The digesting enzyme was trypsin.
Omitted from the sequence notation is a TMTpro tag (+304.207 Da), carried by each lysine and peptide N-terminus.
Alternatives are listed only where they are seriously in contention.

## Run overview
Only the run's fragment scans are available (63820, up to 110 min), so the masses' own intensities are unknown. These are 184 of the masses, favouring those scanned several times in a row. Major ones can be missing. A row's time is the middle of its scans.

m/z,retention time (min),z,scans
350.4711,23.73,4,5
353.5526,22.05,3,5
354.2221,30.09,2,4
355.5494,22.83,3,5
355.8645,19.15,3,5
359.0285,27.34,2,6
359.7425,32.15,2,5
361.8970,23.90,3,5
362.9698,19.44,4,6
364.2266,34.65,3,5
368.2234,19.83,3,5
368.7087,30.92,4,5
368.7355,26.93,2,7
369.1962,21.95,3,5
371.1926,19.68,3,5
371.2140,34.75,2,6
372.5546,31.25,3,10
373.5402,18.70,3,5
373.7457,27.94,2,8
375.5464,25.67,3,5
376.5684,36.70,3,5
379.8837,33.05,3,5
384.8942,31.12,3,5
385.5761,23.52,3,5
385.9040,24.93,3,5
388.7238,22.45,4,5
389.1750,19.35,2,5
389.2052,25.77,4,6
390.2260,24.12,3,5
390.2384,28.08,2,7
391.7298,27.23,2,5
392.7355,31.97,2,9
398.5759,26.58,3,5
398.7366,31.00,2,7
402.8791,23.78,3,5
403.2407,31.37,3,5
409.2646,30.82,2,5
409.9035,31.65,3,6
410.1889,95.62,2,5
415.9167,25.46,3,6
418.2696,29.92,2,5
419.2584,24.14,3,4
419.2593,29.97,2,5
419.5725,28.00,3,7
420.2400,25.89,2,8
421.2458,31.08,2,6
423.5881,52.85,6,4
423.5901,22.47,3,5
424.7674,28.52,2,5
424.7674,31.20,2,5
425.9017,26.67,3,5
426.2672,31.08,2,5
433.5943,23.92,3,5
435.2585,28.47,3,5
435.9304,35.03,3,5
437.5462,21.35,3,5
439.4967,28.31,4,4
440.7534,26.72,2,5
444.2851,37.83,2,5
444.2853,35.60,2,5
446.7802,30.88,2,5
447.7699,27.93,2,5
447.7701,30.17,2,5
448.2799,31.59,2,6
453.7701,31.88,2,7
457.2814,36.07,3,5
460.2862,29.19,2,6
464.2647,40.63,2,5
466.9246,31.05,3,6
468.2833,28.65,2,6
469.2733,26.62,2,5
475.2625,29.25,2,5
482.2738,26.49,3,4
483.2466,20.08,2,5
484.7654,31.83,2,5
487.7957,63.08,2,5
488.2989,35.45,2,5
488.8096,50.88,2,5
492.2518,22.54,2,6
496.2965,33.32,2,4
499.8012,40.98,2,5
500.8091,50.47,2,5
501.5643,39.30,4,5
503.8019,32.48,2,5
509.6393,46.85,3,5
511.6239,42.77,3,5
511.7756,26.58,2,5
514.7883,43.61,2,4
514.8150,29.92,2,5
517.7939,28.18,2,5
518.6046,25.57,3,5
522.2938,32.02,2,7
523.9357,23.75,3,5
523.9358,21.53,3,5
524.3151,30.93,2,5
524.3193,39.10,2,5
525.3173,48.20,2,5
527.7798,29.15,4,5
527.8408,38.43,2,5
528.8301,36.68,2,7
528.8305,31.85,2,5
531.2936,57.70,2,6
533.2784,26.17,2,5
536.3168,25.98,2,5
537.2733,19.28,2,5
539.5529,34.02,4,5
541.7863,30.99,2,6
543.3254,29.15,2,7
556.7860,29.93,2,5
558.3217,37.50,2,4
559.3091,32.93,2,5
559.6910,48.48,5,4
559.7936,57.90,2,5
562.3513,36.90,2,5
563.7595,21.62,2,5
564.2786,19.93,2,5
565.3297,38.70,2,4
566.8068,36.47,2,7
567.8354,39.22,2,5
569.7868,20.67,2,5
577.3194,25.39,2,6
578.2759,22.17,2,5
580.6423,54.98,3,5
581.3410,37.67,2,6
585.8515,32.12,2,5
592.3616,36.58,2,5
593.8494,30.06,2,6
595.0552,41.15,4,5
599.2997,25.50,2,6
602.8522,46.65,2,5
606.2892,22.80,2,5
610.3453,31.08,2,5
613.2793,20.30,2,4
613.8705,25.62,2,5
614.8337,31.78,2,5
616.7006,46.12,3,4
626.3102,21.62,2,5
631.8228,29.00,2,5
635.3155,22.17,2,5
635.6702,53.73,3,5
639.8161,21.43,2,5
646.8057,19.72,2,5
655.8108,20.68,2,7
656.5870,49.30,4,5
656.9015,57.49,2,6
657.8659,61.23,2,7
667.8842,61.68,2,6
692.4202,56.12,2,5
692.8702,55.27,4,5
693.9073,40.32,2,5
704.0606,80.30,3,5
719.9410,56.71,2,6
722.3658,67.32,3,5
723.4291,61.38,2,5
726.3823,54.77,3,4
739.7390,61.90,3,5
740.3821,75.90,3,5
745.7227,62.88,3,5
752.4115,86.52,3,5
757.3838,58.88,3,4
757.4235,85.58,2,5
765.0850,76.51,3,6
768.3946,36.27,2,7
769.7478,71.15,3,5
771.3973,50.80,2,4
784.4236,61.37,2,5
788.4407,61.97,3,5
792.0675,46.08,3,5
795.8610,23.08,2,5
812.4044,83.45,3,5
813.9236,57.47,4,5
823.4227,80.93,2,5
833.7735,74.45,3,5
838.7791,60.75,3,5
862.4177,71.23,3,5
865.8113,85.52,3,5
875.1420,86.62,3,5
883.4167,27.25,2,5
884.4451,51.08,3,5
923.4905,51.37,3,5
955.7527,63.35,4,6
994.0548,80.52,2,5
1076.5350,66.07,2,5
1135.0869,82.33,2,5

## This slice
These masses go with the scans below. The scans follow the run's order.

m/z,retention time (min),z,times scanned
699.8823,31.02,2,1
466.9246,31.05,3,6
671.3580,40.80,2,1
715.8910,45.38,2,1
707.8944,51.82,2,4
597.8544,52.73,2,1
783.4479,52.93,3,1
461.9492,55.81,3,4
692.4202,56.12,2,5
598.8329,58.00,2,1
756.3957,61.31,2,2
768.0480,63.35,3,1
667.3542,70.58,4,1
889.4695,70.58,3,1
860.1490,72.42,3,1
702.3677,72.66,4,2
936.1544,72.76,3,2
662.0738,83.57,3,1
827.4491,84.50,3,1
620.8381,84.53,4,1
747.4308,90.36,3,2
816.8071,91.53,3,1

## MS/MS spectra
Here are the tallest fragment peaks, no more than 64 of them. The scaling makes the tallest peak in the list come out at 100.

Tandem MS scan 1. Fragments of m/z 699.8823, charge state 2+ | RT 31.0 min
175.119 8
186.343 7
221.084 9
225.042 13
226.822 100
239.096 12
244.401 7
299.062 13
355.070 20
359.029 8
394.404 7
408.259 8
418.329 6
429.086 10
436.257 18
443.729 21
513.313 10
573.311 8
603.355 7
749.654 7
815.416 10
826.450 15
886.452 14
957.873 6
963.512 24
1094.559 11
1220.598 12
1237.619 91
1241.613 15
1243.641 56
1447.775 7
Peaks accounted for: y1 = 175.119 | a1 = 408.259 | b1 = 436.257 | b5^2+ = 443.729 | y4 = 513.313 | b2 = 573.311 | b4 = 815.416 | y7 = 826.450 | b5 = 886.452 | y8 = 963.512
Candidate: MHNQAPIQR
Probability: 99%

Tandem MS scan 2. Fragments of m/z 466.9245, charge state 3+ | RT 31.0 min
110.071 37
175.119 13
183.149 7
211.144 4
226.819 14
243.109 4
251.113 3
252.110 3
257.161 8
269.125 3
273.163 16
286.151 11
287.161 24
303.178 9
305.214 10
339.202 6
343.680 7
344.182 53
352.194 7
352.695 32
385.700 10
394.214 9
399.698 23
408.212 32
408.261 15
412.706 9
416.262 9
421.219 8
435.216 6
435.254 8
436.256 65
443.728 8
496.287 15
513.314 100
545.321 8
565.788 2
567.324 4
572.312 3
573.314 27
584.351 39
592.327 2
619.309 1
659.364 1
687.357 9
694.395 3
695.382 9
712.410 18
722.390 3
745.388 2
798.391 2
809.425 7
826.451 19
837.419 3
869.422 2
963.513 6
The same neutral mass as scan 1, at another charge and at about the same time. Shared peaks include that scan's b1, b2, b5^2+, y1, y4, y7 and y8.
Peaks accounted for: Imm-H = 110.071 | y1 = 175.119 | int(PI-CO) = 183.149 | int(PI) = 211.144 | int(NQ) = 243.109 | int(HN) = 252.110 | y4^2+ = 257.161 | y2-NH3 = 286.151 | b2^2+ = 287.161 | y2 = 303.178 | intact tag = 305.214 | int(PIQ) = 339.202 | b3^2+ = 344.182 | b4-NH3^2+ = 399.698 | b4^2+ = 408.212 | a1 = 408.261 | y3 = 416.262 | b5-NH3^2+ = 435.216 | b1 = 436.256 | b5^2+ = 443.728 | y4-NH3 = 496.287 | y4 = 513.314 | a2 = 545.321 | y5-NH3 = 567.324 | b2 = 573.314 | y5 = 584.351 | a3 = 659.364 | b3 = 687.357 | y6-NH3 = 695.382 | y6 = 712.410 | b4-NH3 = 798.391 | y7-NH3 = 809.425 | y7 = 826.451 | b5-NH3 = 869.422 | y8 = 963.513
Candidate: MHNQAPIQR
Probability: 99%

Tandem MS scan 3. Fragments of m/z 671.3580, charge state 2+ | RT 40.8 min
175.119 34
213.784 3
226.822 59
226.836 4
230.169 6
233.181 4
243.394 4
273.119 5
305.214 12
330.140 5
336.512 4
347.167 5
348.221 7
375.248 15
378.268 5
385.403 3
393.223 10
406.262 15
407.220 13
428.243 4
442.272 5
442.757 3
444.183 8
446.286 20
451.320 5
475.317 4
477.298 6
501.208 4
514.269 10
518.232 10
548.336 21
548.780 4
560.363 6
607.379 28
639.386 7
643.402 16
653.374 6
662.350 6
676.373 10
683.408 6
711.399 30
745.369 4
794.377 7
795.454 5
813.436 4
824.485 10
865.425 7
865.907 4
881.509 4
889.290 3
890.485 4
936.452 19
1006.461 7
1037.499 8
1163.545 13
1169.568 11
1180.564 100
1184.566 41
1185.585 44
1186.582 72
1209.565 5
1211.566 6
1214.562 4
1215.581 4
Peaks accounted for: y1 = 175.119 | y2-NH3 = 273.119 | intact tag = 305.214 | y3-NH3 = 330.140 | y3 = 347.167 | a1 = 378.268 | b1 = 406.262 | y4-NH3 = 444.183 | b2 = 477.298 | y5-NH3 = 501.208 | y5 = 518.232 | b3 = 548.336 | precursor-H2O^2+ = 662.350 | a4 = 683.408 | b4 = 711.399 | y7 = 794.377 | b5 = 824.485 | b6 = 881.509 | y9 = 936.452
Candidate: TAAYIGNGDR
Probability: 99%

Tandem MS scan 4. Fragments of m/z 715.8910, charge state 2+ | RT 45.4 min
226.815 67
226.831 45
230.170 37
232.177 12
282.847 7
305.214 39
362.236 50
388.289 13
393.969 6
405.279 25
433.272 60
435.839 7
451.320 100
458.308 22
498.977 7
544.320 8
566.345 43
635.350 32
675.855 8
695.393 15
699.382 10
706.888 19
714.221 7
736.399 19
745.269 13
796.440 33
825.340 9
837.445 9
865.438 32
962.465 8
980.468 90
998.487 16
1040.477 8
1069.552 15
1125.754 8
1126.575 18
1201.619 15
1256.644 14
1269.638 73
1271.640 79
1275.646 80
Peaks accounted for: intact tag = 305.214 | b1 = 362.236 | a2 = 405.279 | b2 = 433.272 | y1 = 451.320 | y2 = 566.345 | b3 = 635.350 | y3 = 695.393 | precursor-H2O^2+ = 706.888 | b4 = 736.399 | y4 = 796.440 | a5 = 837.445 | b5 = 865.438 | b6-H2O = 962.465 | b6 = 980.468 | y6 = 1069.552
Candidate: GAW(+15.99)TEDK
Probability: 90%

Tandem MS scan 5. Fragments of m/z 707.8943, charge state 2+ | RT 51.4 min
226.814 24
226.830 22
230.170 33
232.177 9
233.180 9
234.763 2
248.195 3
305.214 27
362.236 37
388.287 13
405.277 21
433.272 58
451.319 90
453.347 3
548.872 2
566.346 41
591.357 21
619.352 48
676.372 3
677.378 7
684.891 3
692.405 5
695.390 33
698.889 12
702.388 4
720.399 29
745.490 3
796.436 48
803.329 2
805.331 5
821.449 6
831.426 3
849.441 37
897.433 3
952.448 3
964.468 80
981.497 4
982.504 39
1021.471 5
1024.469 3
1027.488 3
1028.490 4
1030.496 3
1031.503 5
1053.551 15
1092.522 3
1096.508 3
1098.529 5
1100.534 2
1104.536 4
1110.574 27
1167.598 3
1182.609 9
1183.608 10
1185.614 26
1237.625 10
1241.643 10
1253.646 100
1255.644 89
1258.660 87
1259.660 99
Relative to scan 4, this peptide measures about 15.99 Da lighter. Recurring here: that scan's b1, b2, y1, y2, y3 and y4. Moved by the same mass: that scan's b3 to 619.352, b4 to 720.399, b5 to 849.441, b6 to 964.468, y6 to 1053.551.
Peaks accounted for: intact tag = 305.214 | b1 = 362.236 | a2 = 405.277 | b2 = 433.272 | y1 = 451.319 | y2 = 566.346 | a3 = 591.357 | b3 = 619.352 | y3-H2O = 677.378 | a4 = 692.405 | y3 = 695.390 | precursor-H2O^2+ = 698.889 | b4-H2O = 702.388 | b4 = 720.399 | y4 = 796.436 | a5 = 821.449 | b5-H2O = 831.426 | b5 = 849.441 | b6 = 964.468 | y6 = 1053.551
Candidate: GAWTEDK
Probability: 99%

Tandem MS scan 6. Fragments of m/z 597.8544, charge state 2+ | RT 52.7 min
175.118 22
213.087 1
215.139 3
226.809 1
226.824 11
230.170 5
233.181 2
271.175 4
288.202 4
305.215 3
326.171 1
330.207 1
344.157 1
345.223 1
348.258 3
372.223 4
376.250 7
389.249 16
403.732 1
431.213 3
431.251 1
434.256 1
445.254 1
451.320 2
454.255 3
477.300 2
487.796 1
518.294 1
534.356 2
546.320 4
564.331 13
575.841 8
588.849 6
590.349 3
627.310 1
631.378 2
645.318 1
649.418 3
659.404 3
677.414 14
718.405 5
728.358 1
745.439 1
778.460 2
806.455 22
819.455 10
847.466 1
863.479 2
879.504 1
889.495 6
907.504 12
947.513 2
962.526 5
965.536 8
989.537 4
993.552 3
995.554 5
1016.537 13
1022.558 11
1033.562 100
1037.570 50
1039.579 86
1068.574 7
Peaks accounted for: y1 = 175.118 | y2-NH3 = 271.175 | y2 = 288.202 | intact tag = 305.215 | a1 = 348.258 | y3-NH3 = 372.223 | b1 = 376.250 | y3 = 389.249 | int(TSLE) = 431.213 | b2 = 477.300 | y4 = 518.294 | b3-H2O = 546.320 | b3 = 564.331 | precursor-H2O^2+ = 588.849 | y5 = 631.378 | a4 = 649.418 | b4-H2O = 659.404 | b4 = 677.414 | y6 = 718.405 | a5 = 778.460 | b5 = 806.455 | y7 = 819.455 | a6 = 879.504 | b6-H2O = 889.495 | b6 = 907.504
Candidate: ATSLETLR
Probability: 99%

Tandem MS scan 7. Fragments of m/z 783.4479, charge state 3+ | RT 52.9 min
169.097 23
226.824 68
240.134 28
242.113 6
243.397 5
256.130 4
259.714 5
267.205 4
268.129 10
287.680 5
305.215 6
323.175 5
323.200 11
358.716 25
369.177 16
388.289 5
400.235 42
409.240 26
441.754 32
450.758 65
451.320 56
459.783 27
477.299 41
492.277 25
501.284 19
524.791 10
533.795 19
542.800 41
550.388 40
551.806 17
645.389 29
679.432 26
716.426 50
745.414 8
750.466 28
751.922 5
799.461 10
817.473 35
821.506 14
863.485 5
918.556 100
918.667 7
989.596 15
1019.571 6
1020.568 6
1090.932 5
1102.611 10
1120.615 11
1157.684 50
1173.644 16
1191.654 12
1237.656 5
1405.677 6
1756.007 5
Peaks accounted for: int(AP) = 169.097 | int(APA) = 240.134 | intact tag = 305.215 | int(PAAE) = 369.177 | y1 = 451.320 | y6^2+ = 459.783 | b2 = 477.299 | y2 = 550.388 | b4 = 645.389 | y3 = 679.432 | b5 = 716.426 | y4 = 750.466 | b6-H2O = 799.461 | b6 = 817.473 | y5 = 821.506 | y6 = 918.556 | y7 = 989.596 | b8 = 1019.571 | b8 M+1 = 1020.568 | b9-H2O = 1102.611 | b9 = 1120.615 | y9 = 1157.684 | b10-H2O = 1173.644 | b10 = 1191.654
Candidate: TAPAATTTTAPAAPAAEVK
Probability: 99%

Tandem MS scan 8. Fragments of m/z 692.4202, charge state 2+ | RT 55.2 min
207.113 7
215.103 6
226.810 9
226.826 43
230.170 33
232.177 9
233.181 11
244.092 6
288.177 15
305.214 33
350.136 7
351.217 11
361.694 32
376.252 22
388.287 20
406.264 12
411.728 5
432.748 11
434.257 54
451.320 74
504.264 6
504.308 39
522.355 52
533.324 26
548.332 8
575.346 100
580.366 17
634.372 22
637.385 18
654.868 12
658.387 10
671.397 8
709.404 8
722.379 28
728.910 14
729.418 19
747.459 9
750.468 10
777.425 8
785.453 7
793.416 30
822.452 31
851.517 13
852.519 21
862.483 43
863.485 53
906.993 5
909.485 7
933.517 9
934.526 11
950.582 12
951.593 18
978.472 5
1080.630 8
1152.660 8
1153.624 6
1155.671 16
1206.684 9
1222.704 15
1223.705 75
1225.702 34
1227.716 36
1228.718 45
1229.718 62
Peaks accounted for: intact tag = 305.214 | a1 = 406.264 | b1 = 434.257 | y1 = 451.320 | y2 = 522.355 | b2 = 533.324 | b3 = 634.372 | y3 = 637.385 | b4 = 747.459 | y4 = 750.468 | y5 = 851.517 | b5 = 862.483 | b6 = 933.517 | b6 M+1 = 934.526 | y6 = 950.582
Candidate: EVTLDAK
Probability: 99%

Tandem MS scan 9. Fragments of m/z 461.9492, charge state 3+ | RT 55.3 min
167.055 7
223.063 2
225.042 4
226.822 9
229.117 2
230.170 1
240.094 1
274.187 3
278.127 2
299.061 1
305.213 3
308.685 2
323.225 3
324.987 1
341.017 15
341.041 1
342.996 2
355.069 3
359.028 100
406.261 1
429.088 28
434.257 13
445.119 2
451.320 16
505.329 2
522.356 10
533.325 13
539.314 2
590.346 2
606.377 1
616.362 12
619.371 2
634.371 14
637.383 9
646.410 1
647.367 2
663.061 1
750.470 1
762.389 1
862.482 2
Same neutral mass as scan 8, in a different charge state and at about the same time. Recurring here: scan 8's b1, b2, b3, b5, y1, y2, y3 and y4.
Peaks accounted for: intact tag = 305.213 | a1 = 406.261 | b1 = 434.257 | y1 = 451.320 | a2 = 505.329 | y2 = 522.356 | b2 = 533.325 | a3 = 606.377 | b3-H2O = 616.362 | y3-H2O = 619.371 | b3 = 634.371 | y3 = 637.383 | y4 = 750.470 | b5 = 862.482
Candidate: EVTLDAK
Probability: 99%

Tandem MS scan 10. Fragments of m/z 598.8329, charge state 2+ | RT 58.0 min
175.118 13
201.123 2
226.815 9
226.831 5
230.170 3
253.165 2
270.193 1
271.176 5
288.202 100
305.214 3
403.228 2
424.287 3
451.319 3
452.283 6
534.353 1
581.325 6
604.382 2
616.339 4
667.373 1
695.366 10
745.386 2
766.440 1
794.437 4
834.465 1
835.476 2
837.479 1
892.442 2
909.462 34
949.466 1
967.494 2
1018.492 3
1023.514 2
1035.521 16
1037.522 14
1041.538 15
Peaks accounted for: y1 = 175.118 | y2-H2O = 270.193 | y2-NH3 = 271.176 | y2 = 288.202 | intact tag = 305.214 | y3 = 403.228 | a1 = 424.287 | b1 = 452.283 | b2 = 581.325 | y5 = 616.339 | a3 = 667.373 | b3 = 695.366 | y6 = 745.386 | a4 = 766.440 | b4 = 794.437 | b5-NH3 = 892.442 | b5 = 909.462
Candidate: FENVDIR
Probability: 99%

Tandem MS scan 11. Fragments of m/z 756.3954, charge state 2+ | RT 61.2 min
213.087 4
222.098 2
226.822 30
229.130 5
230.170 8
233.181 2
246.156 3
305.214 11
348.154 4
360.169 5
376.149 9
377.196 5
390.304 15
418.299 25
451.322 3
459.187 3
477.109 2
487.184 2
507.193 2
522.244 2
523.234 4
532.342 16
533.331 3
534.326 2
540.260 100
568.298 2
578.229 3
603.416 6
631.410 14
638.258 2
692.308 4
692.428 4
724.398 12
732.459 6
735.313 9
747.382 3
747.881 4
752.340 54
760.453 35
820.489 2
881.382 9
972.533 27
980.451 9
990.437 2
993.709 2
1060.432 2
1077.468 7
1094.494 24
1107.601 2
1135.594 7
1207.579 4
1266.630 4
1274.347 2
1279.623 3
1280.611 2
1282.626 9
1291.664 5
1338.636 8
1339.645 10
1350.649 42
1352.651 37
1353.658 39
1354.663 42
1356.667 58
Peaks accounted for: int(PD) = 213.087 | y2-NH3 = 229.130 | y2 = 246.156 | intact tag = 305.214 | y3-NH3 = 360.169 | int(PDY) = 376.149 | y3 = 377.196 | a1 = 390.304 | b1 = 418.299 | int(PDYM) = 507.193 | y4-NH3 = 523.234 | b2 = 532.342 | y4 = 540.260 | int(PDYMA) = 578.229 | a3 = 603.416 | b3 = 631.410 | y5-NH3 = 638.258 | a4 = 732.459 | y6-NH3 = 735.313 | precursor-NH3^2+ = 747.881 | y6 = 752.340 | b4 = 760.453 | y7 = 881.382 | b6 = 972.533 | y8 = 980.451 | y9-NH3 = 1077.468 | y9 = 1094.494 | a7 = 1107.601 | b7 = 1135.594 | b8 = 1266.630
Candidate: INVEPDYMAR
Probability: 99%

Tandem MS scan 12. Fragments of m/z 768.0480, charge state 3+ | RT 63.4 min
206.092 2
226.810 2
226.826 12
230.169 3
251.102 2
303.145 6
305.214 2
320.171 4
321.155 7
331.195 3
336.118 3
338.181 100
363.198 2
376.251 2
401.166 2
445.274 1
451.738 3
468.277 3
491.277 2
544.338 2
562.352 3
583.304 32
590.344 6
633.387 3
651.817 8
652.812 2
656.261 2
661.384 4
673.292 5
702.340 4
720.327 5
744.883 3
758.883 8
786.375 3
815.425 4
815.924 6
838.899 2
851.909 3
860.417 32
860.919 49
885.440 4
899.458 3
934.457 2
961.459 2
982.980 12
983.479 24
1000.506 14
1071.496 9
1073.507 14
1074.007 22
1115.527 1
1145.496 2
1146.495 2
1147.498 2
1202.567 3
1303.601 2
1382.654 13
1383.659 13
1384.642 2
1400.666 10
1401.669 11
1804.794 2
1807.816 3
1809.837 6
Peaks accounted for: intact tag = 305.214 | y2-H2O = 320.171 | y2-NH3 = 321.155 | int(YGD) = 336.118 | y2 = 338.181 | int(PTSD) = 401.166 | b4^2+ = 451.738 | b1 = 468.277 | b2 = 583.304 | b8^2+ = 651.817 | y5-NH3 = 656.261 | y5 = 673.292 | b9^2+ = 702.340 | b10^2+ = 758.883 | y6 = 786.375 | b11^2+ = 815.425 | b11^2+ M+1 = 815.924 | y14-NH3^2+ = 851.909 | y14^2+ = 860.417 | y14^2+ M+1 = 860.919 | b4-NH3 = 885.440 | y7 = 899.458 | b14^2+ = 982.980 | y8-NH3 = 983.479 | y8 = 1000.506 | y9 = 1115.527 | y10 = 1202.567 | y12-H2O = 1382.654 | y12-H2O M+1 = 1383.659 | y12 = 1400.666 | y12 M+1 = 1401.669
Candidate: YDYRPTSDTLIYGDYR
Probability: 99%

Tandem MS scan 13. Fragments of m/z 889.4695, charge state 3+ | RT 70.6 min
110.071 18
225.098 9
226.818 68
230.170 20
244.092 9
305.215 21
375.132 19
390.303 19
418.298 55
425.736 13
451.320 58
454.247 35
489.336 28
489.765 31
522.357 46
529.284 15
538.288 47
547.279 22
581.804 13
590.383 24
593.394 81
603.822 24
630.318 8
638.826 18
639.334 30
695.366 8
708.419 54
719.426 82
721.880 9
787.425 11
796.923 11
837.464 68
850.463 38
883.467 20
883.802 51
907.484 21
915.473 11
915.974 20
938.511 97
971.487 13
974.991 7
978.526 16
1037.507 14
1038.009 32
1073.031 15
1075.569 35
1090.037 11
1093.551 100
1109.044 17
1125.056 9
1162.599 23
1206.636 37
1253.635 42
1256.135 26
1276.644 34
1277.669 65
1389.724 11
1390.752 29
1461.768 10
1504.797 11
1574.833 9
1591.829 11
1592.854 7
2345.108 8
Peaks accounted for: Imm-H = 110.071 | int(SH) = 225.098 | int(GAD) = 244.092 | intact tag = 305.215 | int(MGAD) = 375.132 | a1 = 390.303 | b1 = 418.298 | y1 = 451.320 | b2 = 489.336 | y2 = 522.357 | y7-H2O^2+ = 529.284 | y7^2+ = 538.288 | y8^2+ = 581.804 | b3 = 590.383 | y3 = 593.394 | y9-NH3^2+ = 630.318 | y9^2+ = 638.826 | y10^2+ = 695.366 | y4 = 708.419 | b4 = 719.426 | y11-H2O^2+ = 721.880 | y12^2+ = 787.425 | y5 = 837.464 | b5 = 850.463 | precursor-H2O^3+ = 883.467 | precursor-NH3^3+ = 883.802 | b6 = 907.484 | b15^2+ = 915.473 | b15^2+ M+1 = 915.974 | y6 = 938.511 | b16-NH3^2+ = 971.487 | b7 = 978.526 | b17^2+ = 1037.507 | b17^2+ M+1 = 1038.009 | b18^2+ = 1073.031 | y7 = 1075.569 | b8 = 1093.551 | y19^2+ = 1125.056 | y8 = 1162.599 | b9 = 1206.636 | y9 = 1276.644 | b10 = 1277.669 | y10 = 1389.724 | b11 = 1390.752 | b12 = 1504.797 | b13 = 1591.829
Candidate: LATEMGADLAINSHTEDAAK
Probability: 99%

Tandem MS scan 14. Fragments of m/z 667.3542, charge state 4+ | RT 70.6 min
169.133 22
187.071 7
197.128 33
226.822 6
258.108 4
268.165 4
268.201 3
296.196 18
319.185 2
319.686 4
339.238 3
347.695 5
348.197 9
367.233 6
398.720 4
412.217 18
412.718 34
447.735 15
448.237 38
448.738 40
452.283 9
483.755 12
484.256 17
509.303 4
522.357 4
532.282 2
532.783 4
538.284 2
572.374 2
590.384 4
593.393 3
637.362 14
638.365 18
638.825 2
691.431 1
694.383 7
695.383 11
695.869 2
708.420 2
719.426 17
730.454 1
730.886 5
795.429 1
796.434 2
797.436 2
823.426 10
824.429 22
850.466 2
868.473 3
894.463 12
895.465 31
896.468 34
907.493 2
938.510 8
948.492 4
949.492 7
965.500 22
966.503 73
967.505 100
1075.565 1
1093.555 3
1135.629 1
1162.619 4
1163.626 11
The same neutral mass as scan 13, at another charge and at about the same time. The peaks in common include that scan's b8, y2, y3, y4, y6, y7, y7^2+ and y9^2+.
Peaks accounted for: y2 = 522.357 | y7^2+ = 538.284 | b3-H2O = 572.374 | b3 = 590.384 | y3 = 593.393 | y9^2+ = 638.825 | a4 = 691.431 | y4 = 708.420 | b4 = 719.426 | y11^2+ = 730.886 | b5 = 850.466 | b6 = 907.493 | y6 = 938.510 | y7 = 1075.565 | b8 = 1093.555
Candidate: LATEMGADLAINSHTEDAAK
Probability: 90%

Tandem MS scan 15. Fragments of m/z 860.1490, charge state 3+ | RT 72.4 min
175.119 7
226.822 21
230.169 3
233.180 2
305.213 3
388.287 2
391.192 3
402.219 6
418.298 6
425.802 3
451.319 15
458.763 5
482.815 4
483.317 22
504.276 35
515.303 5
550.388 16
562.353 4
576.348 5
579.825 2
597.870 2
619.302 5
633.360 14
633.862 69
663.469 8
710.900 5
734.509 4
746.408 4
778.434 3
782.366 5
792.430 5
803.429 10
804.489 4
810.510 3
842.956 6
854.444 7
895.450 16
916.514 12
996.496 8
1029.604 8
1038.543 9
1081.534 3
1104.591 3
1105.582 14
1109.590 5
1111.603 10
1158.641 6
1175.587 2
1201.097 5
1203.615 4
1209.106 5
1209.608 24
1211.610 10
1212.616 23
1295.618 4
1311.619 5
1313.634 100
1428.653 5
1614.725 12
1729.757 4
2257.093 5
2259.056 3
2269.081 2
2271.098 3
Peaks accounted for: intact tag = 305.213 | y1 = 451.319 | y2 = 550.388 | y3 = 663.469 | y11^2+ = 710.900 | y4 = 734.509 | b4 = 746.408 | b5 = 803.429 | b6 = 916.514 | b7 = 1029.604 | b8 = 1158.641
Candidate: QNAQGIIELQGDSDAAIVK
Probability: 90%
Another precursor seems to contribute: LKDGEDPGYTLYDLSER, charge 3, m/z 860.45; its peaks: y1 = 175.119 | y3 = 391.192 | y4 = 504.276 | y5 = 619.302 | y6 = 782.366 | y7 = 895.450 | y8 = 996.496 | y11 = 1313.634 | y12 = 1428.653 | y14 = 1614.725 | y15 = 1729.757

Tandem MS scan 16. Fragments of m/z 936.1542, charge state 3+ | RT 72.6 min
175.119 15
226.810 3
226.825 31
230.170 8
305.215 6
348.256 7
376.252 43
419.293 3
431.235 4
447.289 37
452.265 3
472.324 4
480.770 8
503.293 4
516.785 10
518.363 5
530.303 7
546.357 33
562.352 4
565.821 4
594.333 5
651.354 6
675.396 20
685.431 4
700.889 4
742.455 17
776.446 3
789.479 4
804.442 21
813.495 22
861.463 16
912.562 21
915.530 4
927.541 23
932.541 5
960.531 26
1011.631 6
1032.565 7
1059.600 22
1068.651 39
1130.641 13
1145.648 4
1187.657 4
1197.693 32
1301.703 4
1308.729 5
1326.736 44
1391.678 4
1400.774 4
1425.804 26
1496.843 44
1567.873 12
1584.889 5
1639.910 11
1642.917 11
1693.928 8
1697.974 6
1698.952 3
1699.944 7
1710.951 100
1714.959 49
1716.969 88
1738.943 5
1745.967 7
Peaks accounted for: y1 = 175.119 | intact tag = 305.215 | y4 = 503.293 | b3 = 562.352 | b5 = 789.479 | b7 = 1032.565 | b8 = 1145.648 | b10-H2O = 1326.736 | y13 = 1391.678
Candidate: VSALNNEIAQASAEQSTGIDQISR
Probability: 90%

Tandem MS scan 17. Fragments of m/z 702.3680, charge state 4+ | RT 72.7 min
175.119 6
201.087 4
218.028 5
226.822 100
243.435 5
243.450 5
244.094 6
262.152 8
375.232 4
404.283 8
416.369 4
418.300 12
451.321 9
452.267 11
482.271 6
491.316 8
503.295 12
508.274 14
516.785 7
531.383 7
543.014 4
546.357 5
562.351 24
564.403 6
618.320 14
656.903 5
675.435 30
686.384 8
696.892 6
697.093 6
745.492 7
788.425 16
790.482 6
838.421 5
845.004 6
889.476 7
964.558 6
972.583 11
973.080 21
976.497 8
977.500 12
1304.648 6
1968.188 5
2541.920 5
Same neutral mass as scan 16, at another charge and at about the same time. The peaks in common include scan 16's b3, y1 and y4.
Peaks accounted for: y1 = 175.119 | y2 = 262.152 | y3 = 375.232 | b1 = 404.283 | b2 = 491.316 | y4 = 503.295 | b3 = 562.351 | y5 = 618.320 | b4 = 675.435 | y7 = 788.425 | y8 = 889.476 | y9 = 976.497 | y12 = 1304.648
Candidate: VSALNNEIAQASAEQSTGIDQISR
Probability: 99%

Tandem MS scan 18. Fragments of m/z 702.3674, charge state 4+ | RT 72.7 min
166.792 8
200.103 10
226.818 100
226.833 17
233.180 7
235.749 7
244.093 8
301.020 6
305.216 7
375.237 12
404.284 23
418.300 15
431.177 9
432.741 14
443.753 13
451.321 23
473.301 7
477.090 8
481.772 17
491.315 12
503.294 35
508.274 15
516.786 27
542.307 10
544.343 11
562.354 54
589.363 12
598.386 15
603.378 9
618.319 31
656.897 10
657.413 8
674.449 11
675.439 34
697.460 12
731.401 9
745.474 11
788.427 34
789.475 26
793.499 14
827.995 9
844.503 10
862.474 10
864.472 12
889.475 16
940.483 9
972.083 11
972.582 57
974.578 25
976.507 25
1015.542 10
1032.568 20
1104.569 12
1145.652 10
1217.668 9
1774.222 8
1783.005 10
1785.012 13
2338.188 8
The same neutral mass as scan 16, in a different charge state and at about the same time. Shared peaks include that scan's b3, b5, b7, b8 and y4.
Peaks accounted for: intact tag = 305.216 | y3 = 375.237 | b1 = 404.284 | b2-H2O = 473.301 | b2 = 491.315 | y4 = 503.294 | b3-H2O = 544.343 | b3 = 562.354 | y5 = 618.319 | b4 = 675.439 | y6 = 731.401 | y7 = 788.427 | b5 = 789.475 | y8 = 889.475 | y9 = 976.507 | b7-NH3 = 1015.542 | b7 = 1032.568 | y10 = 1104.569 | b8 = 1145.652
Candidate: VSALNNEIAQASAEQSTGIDQISR
Probability: 99%

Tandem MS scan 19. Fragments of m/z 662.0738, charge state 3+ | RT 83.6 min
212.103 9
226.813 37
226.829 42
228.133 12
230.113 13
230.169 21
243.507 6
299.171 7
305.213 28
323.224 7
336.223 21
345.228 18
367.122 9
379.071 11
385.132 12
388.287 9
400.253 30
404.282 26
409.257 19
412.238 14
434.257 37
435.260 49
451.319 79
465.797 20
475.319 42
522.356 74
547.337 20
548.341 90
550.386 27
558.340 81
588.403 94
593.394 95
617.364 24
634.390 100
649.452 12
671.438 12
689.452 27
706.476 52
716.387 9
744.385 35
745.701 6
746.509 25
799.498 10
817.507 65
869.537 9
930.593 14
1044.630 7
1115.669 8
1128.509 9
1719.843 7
Peaks accounted for: int(TQ-H2O) = 212.103 | int(LN) = 228.133 | int(TQ) = 230.113 | int(LNA) = 299.171 | intact tag = 305.213 | y4-NH3^2+ = 345.228 | b1 = 404.282 | y1 = 451.319 | b2 = 475.319 | y2 = 522.356 | b3 = 588.403 | y3 = 593.394 | b4-H2O = 671.438 | b4 = 689.452 | y4 = 706.476 | b5-H2O = 799.498 | b5 = 817.507 | y5 = 869.537 | b6 = 930.593 | b7 = 1044.630 | b8 = 1115.669
Candidate: VAITQLNAYIAAK
Probability: 99%

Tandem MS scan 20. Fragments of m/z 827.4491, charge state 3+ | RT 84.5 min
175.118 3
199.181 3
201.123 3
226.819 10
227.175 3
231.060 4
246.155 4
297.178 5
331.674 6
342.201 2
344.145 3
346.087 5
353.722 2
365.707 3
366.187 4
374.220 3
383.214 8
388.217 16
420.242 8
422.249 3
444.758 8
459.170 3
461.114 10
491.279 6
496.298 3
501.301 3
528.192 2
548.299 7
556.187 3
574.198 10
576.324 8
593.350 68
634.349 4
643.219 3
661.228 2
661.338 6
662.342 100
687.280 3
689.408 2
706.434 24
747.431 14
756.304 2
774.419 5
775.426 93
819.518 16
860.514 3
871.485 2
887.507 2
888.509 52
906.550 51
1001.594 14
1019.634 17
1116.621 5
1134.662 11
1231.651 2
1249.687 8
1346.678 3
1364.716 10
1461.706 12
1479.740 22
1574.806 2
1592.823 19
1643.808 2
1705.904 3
Peaks accounted for: y1 = 175.118 | int(II-CO) = 199.181 | int(IS) = 201.123 | int(II) = 227.175 | int(DD) = 231.060 | y2 = 246.155 | y5^2+ = 297.178 | int(IID) = 342.201 | int(IDD) = 344.145 | int(DDD) = 346.087 | y6^2+ = 353.722 | y3-NH3 = 366.187 | y3 = 383.214 | b1 = 420.242 | int(IDDD) = 459.170 | int(DDDD) = 461.114 | b2 = 491.279 | y4 = 496.298 | b3 = 548.299 | y5-NH3 = 576.324 | y5 = 593.350 | a4 = 634.349 | b4 = 662.342 | y6-NH3 = 689.408 | y6 = 706.434 | a5 = 747.431 | b5 = 775.426 | y7 = 819.518 | a6 = 860.514 | b6-NH3 = 871.485 | b6 = 888.509 | y8 = 906.550 | b7 = 1001.594 | y9 = 1019.634 | b8 = 1116.621 | y10 = 1134.662 | b9 = 1231.651 | y11 = 1249.687 | b10 = 1346.678 | y12 = 1364.716 | b11 = 1461.706 | y13 = 1479.740 | y14 = 1592.823 | b13-H2O = 1643.808 | y15 = 1705.904
Candidate: DAGNIIIDDDDISLLPLHAR
Probability: 99%

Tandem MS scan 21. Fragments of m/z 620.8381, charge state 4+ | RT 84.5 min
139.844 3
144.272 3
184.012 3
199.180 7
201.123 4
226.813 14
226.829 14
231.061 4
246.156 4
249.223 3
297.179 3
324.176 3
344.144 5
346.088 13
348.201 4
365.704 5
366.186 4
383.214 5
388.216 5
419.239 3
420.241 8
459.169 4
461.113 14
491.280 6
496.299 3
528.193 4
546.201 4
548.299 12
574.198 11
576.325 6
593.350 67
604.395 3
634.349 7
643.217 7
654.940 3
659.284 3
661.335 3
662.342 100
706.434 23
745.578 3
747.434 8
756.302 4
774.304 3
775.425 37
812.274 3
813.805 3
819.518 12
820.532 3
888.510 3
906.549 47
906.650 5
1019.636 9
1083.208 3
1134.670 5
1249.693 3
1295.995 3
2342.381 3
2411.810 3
The same neutral mass as scan 20, in a different charge state and at about the same time. Shared peaks include that scan's y5, y5^2+, y6, y7, y8, y9, y10 and y11.
Peaks accounted for: int(IS) = 201.123 | int(DD) = 231.061 | y2 = 246.156 | y5^2+ = 297.179 | int(IDD) = 344.144 | int(DDD) = 346.088 | int(PLH) = 348.201 | y3-NH3 = 366.186 | y3 = 383.214 | int(PLHA) = 419.239 | b1 = 420.241 | int(IDDD) = 459.169 | int(DDDD) = 461.113 | b2 = 491.280 | y4 = 496.299 | b3 = 548.299 | y5-NH3 = 576.325 | y5 = 593.350 | a4 = 634.349 | b4 = 662.342 | y6 = 706.434 | a5 = 747.434 | b5 = 775.425 | y7 = 819.518 | b6 = 888.510 | y8 = 906.549 | y9 = 1019.636 | y10 = 1134.670 | y11 = 1249.693
Candidate: DAGNIIIDDDDISLLPLHAR
Probability: 99%

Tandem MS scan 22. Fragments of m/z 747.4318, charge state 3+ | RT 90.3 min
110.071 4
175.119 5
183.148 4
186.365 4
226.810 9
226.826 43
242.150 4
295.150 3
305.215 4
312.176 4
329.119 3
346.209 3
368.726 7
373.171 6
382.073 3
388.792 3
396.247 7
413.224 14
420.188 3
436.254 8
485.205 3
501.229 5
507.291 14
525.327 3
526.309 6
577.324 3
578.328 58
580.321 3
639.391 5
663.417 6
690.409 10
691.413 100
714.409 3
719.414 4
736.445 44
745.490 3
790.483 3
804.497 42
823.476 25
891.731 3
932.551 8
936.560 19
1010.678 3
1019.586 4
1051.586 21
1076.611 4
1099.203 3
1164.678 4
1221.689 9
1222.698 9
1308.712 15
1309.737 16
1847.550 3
Peaks accounted for: Imm-H = 110.071 | y1 = 175.119 | int(IQ) = 242.150 | y2-NH3 = 295.150 | intact tag = 305.215 | y2 = 312.176 | y6^2+ = 368.726 | int(SGLD) = 373.171 | y3 = 413.224 | b1 = 436.254 | b2 = 507.291 | y4 = 526.309 | b3 = 578.328 | y5 = 639.391 | a4 = 663.417 | b4 = 691.413 | y6-NH3 = 719.414 | y6 = 736.445 | b5 = 804.497 | y7 = 823.476 | b6 = 932.551 | y8 = 936.560 | b7 = 1019.586 | y9 = 1051.586 | b8 = 1076.611 | y10 = 1164.678 | y11 = 1221.689 | y11 M+1 = 1222.698
Candidate: MAALIQSGLDLSPIITHR
Probability: 99%

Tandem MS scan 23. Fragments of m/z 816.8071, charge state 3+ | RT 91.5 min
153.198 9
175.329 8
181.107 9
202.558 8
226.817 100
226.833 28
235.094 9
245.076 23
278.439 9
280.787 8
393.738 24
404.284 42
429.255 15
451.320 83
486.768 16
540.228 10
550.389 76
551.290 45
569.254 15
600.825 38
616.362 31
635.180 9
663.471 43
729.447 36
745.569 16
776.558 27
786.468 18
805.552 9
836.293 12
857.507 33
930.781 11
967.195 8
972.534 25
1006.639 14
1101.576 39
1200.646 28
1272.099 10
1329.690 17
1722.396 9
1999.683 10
Peaks accounted for: int(DE) = 245.076 | b1 = 404.284 | y1 = 451.320 | y2 = 550.389 | int(PDIGAD) = 569.254 | b3 = 616.362 | y3 = 663.471 | b4 = 729.447 | y4 = 776.558 | b5 = 786.468 | b6 = 857.507 | b7 = 972.534 | y6 = 1006.639 | b8 = 1101.576 | b9 = 1200.646 | b10 = 1329.690
Candidate: VPDIGADEVEITEILVK
Probability: 99%

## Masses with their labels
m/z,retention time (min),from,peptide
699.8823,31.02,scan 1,MHNQAPIQR
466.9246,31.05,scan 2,MHNQAPIQR
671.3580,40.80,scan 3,TAAYIGNGDR
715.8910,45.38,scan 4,GAW(+15.99)TEDK
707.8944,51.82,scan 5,GAWTEDK
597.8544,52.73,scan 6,ATSLETLR
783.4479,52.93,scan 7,TAPAATTTTAPAAPAAEVK
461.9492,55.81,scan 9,EVTLDAK
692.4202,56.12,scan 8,EVTLDAK
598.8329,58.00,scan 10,FENVDIR
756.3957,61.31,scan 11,INVEPDYMAR
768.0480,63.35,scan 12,YDYRPTSDTLIYGDYR
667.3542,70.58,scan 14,LATEMGADLAINSHTEDAAK
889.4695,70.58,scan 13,LATEMGADLAINSHTEDAAK
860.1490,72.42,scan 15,QNAQGIIELQGDSDAAIVK
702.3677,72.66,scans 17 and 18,VSALNNEIAQASAEQSTGIDQISR
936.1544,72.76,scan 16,VSALNNEIAQASAEQSTGIDQISR
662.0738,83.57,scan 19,VAITQLNAYIAAK
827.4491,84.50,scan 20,DAGNIIIDDDDISLLPLHAR
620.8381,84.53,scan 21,DAGNIIIDDDDISLLPLHAR
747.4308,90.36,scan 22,MAALIQSGLDLSPIITHR
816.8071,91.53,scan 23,VPDIGADEVEITEILVK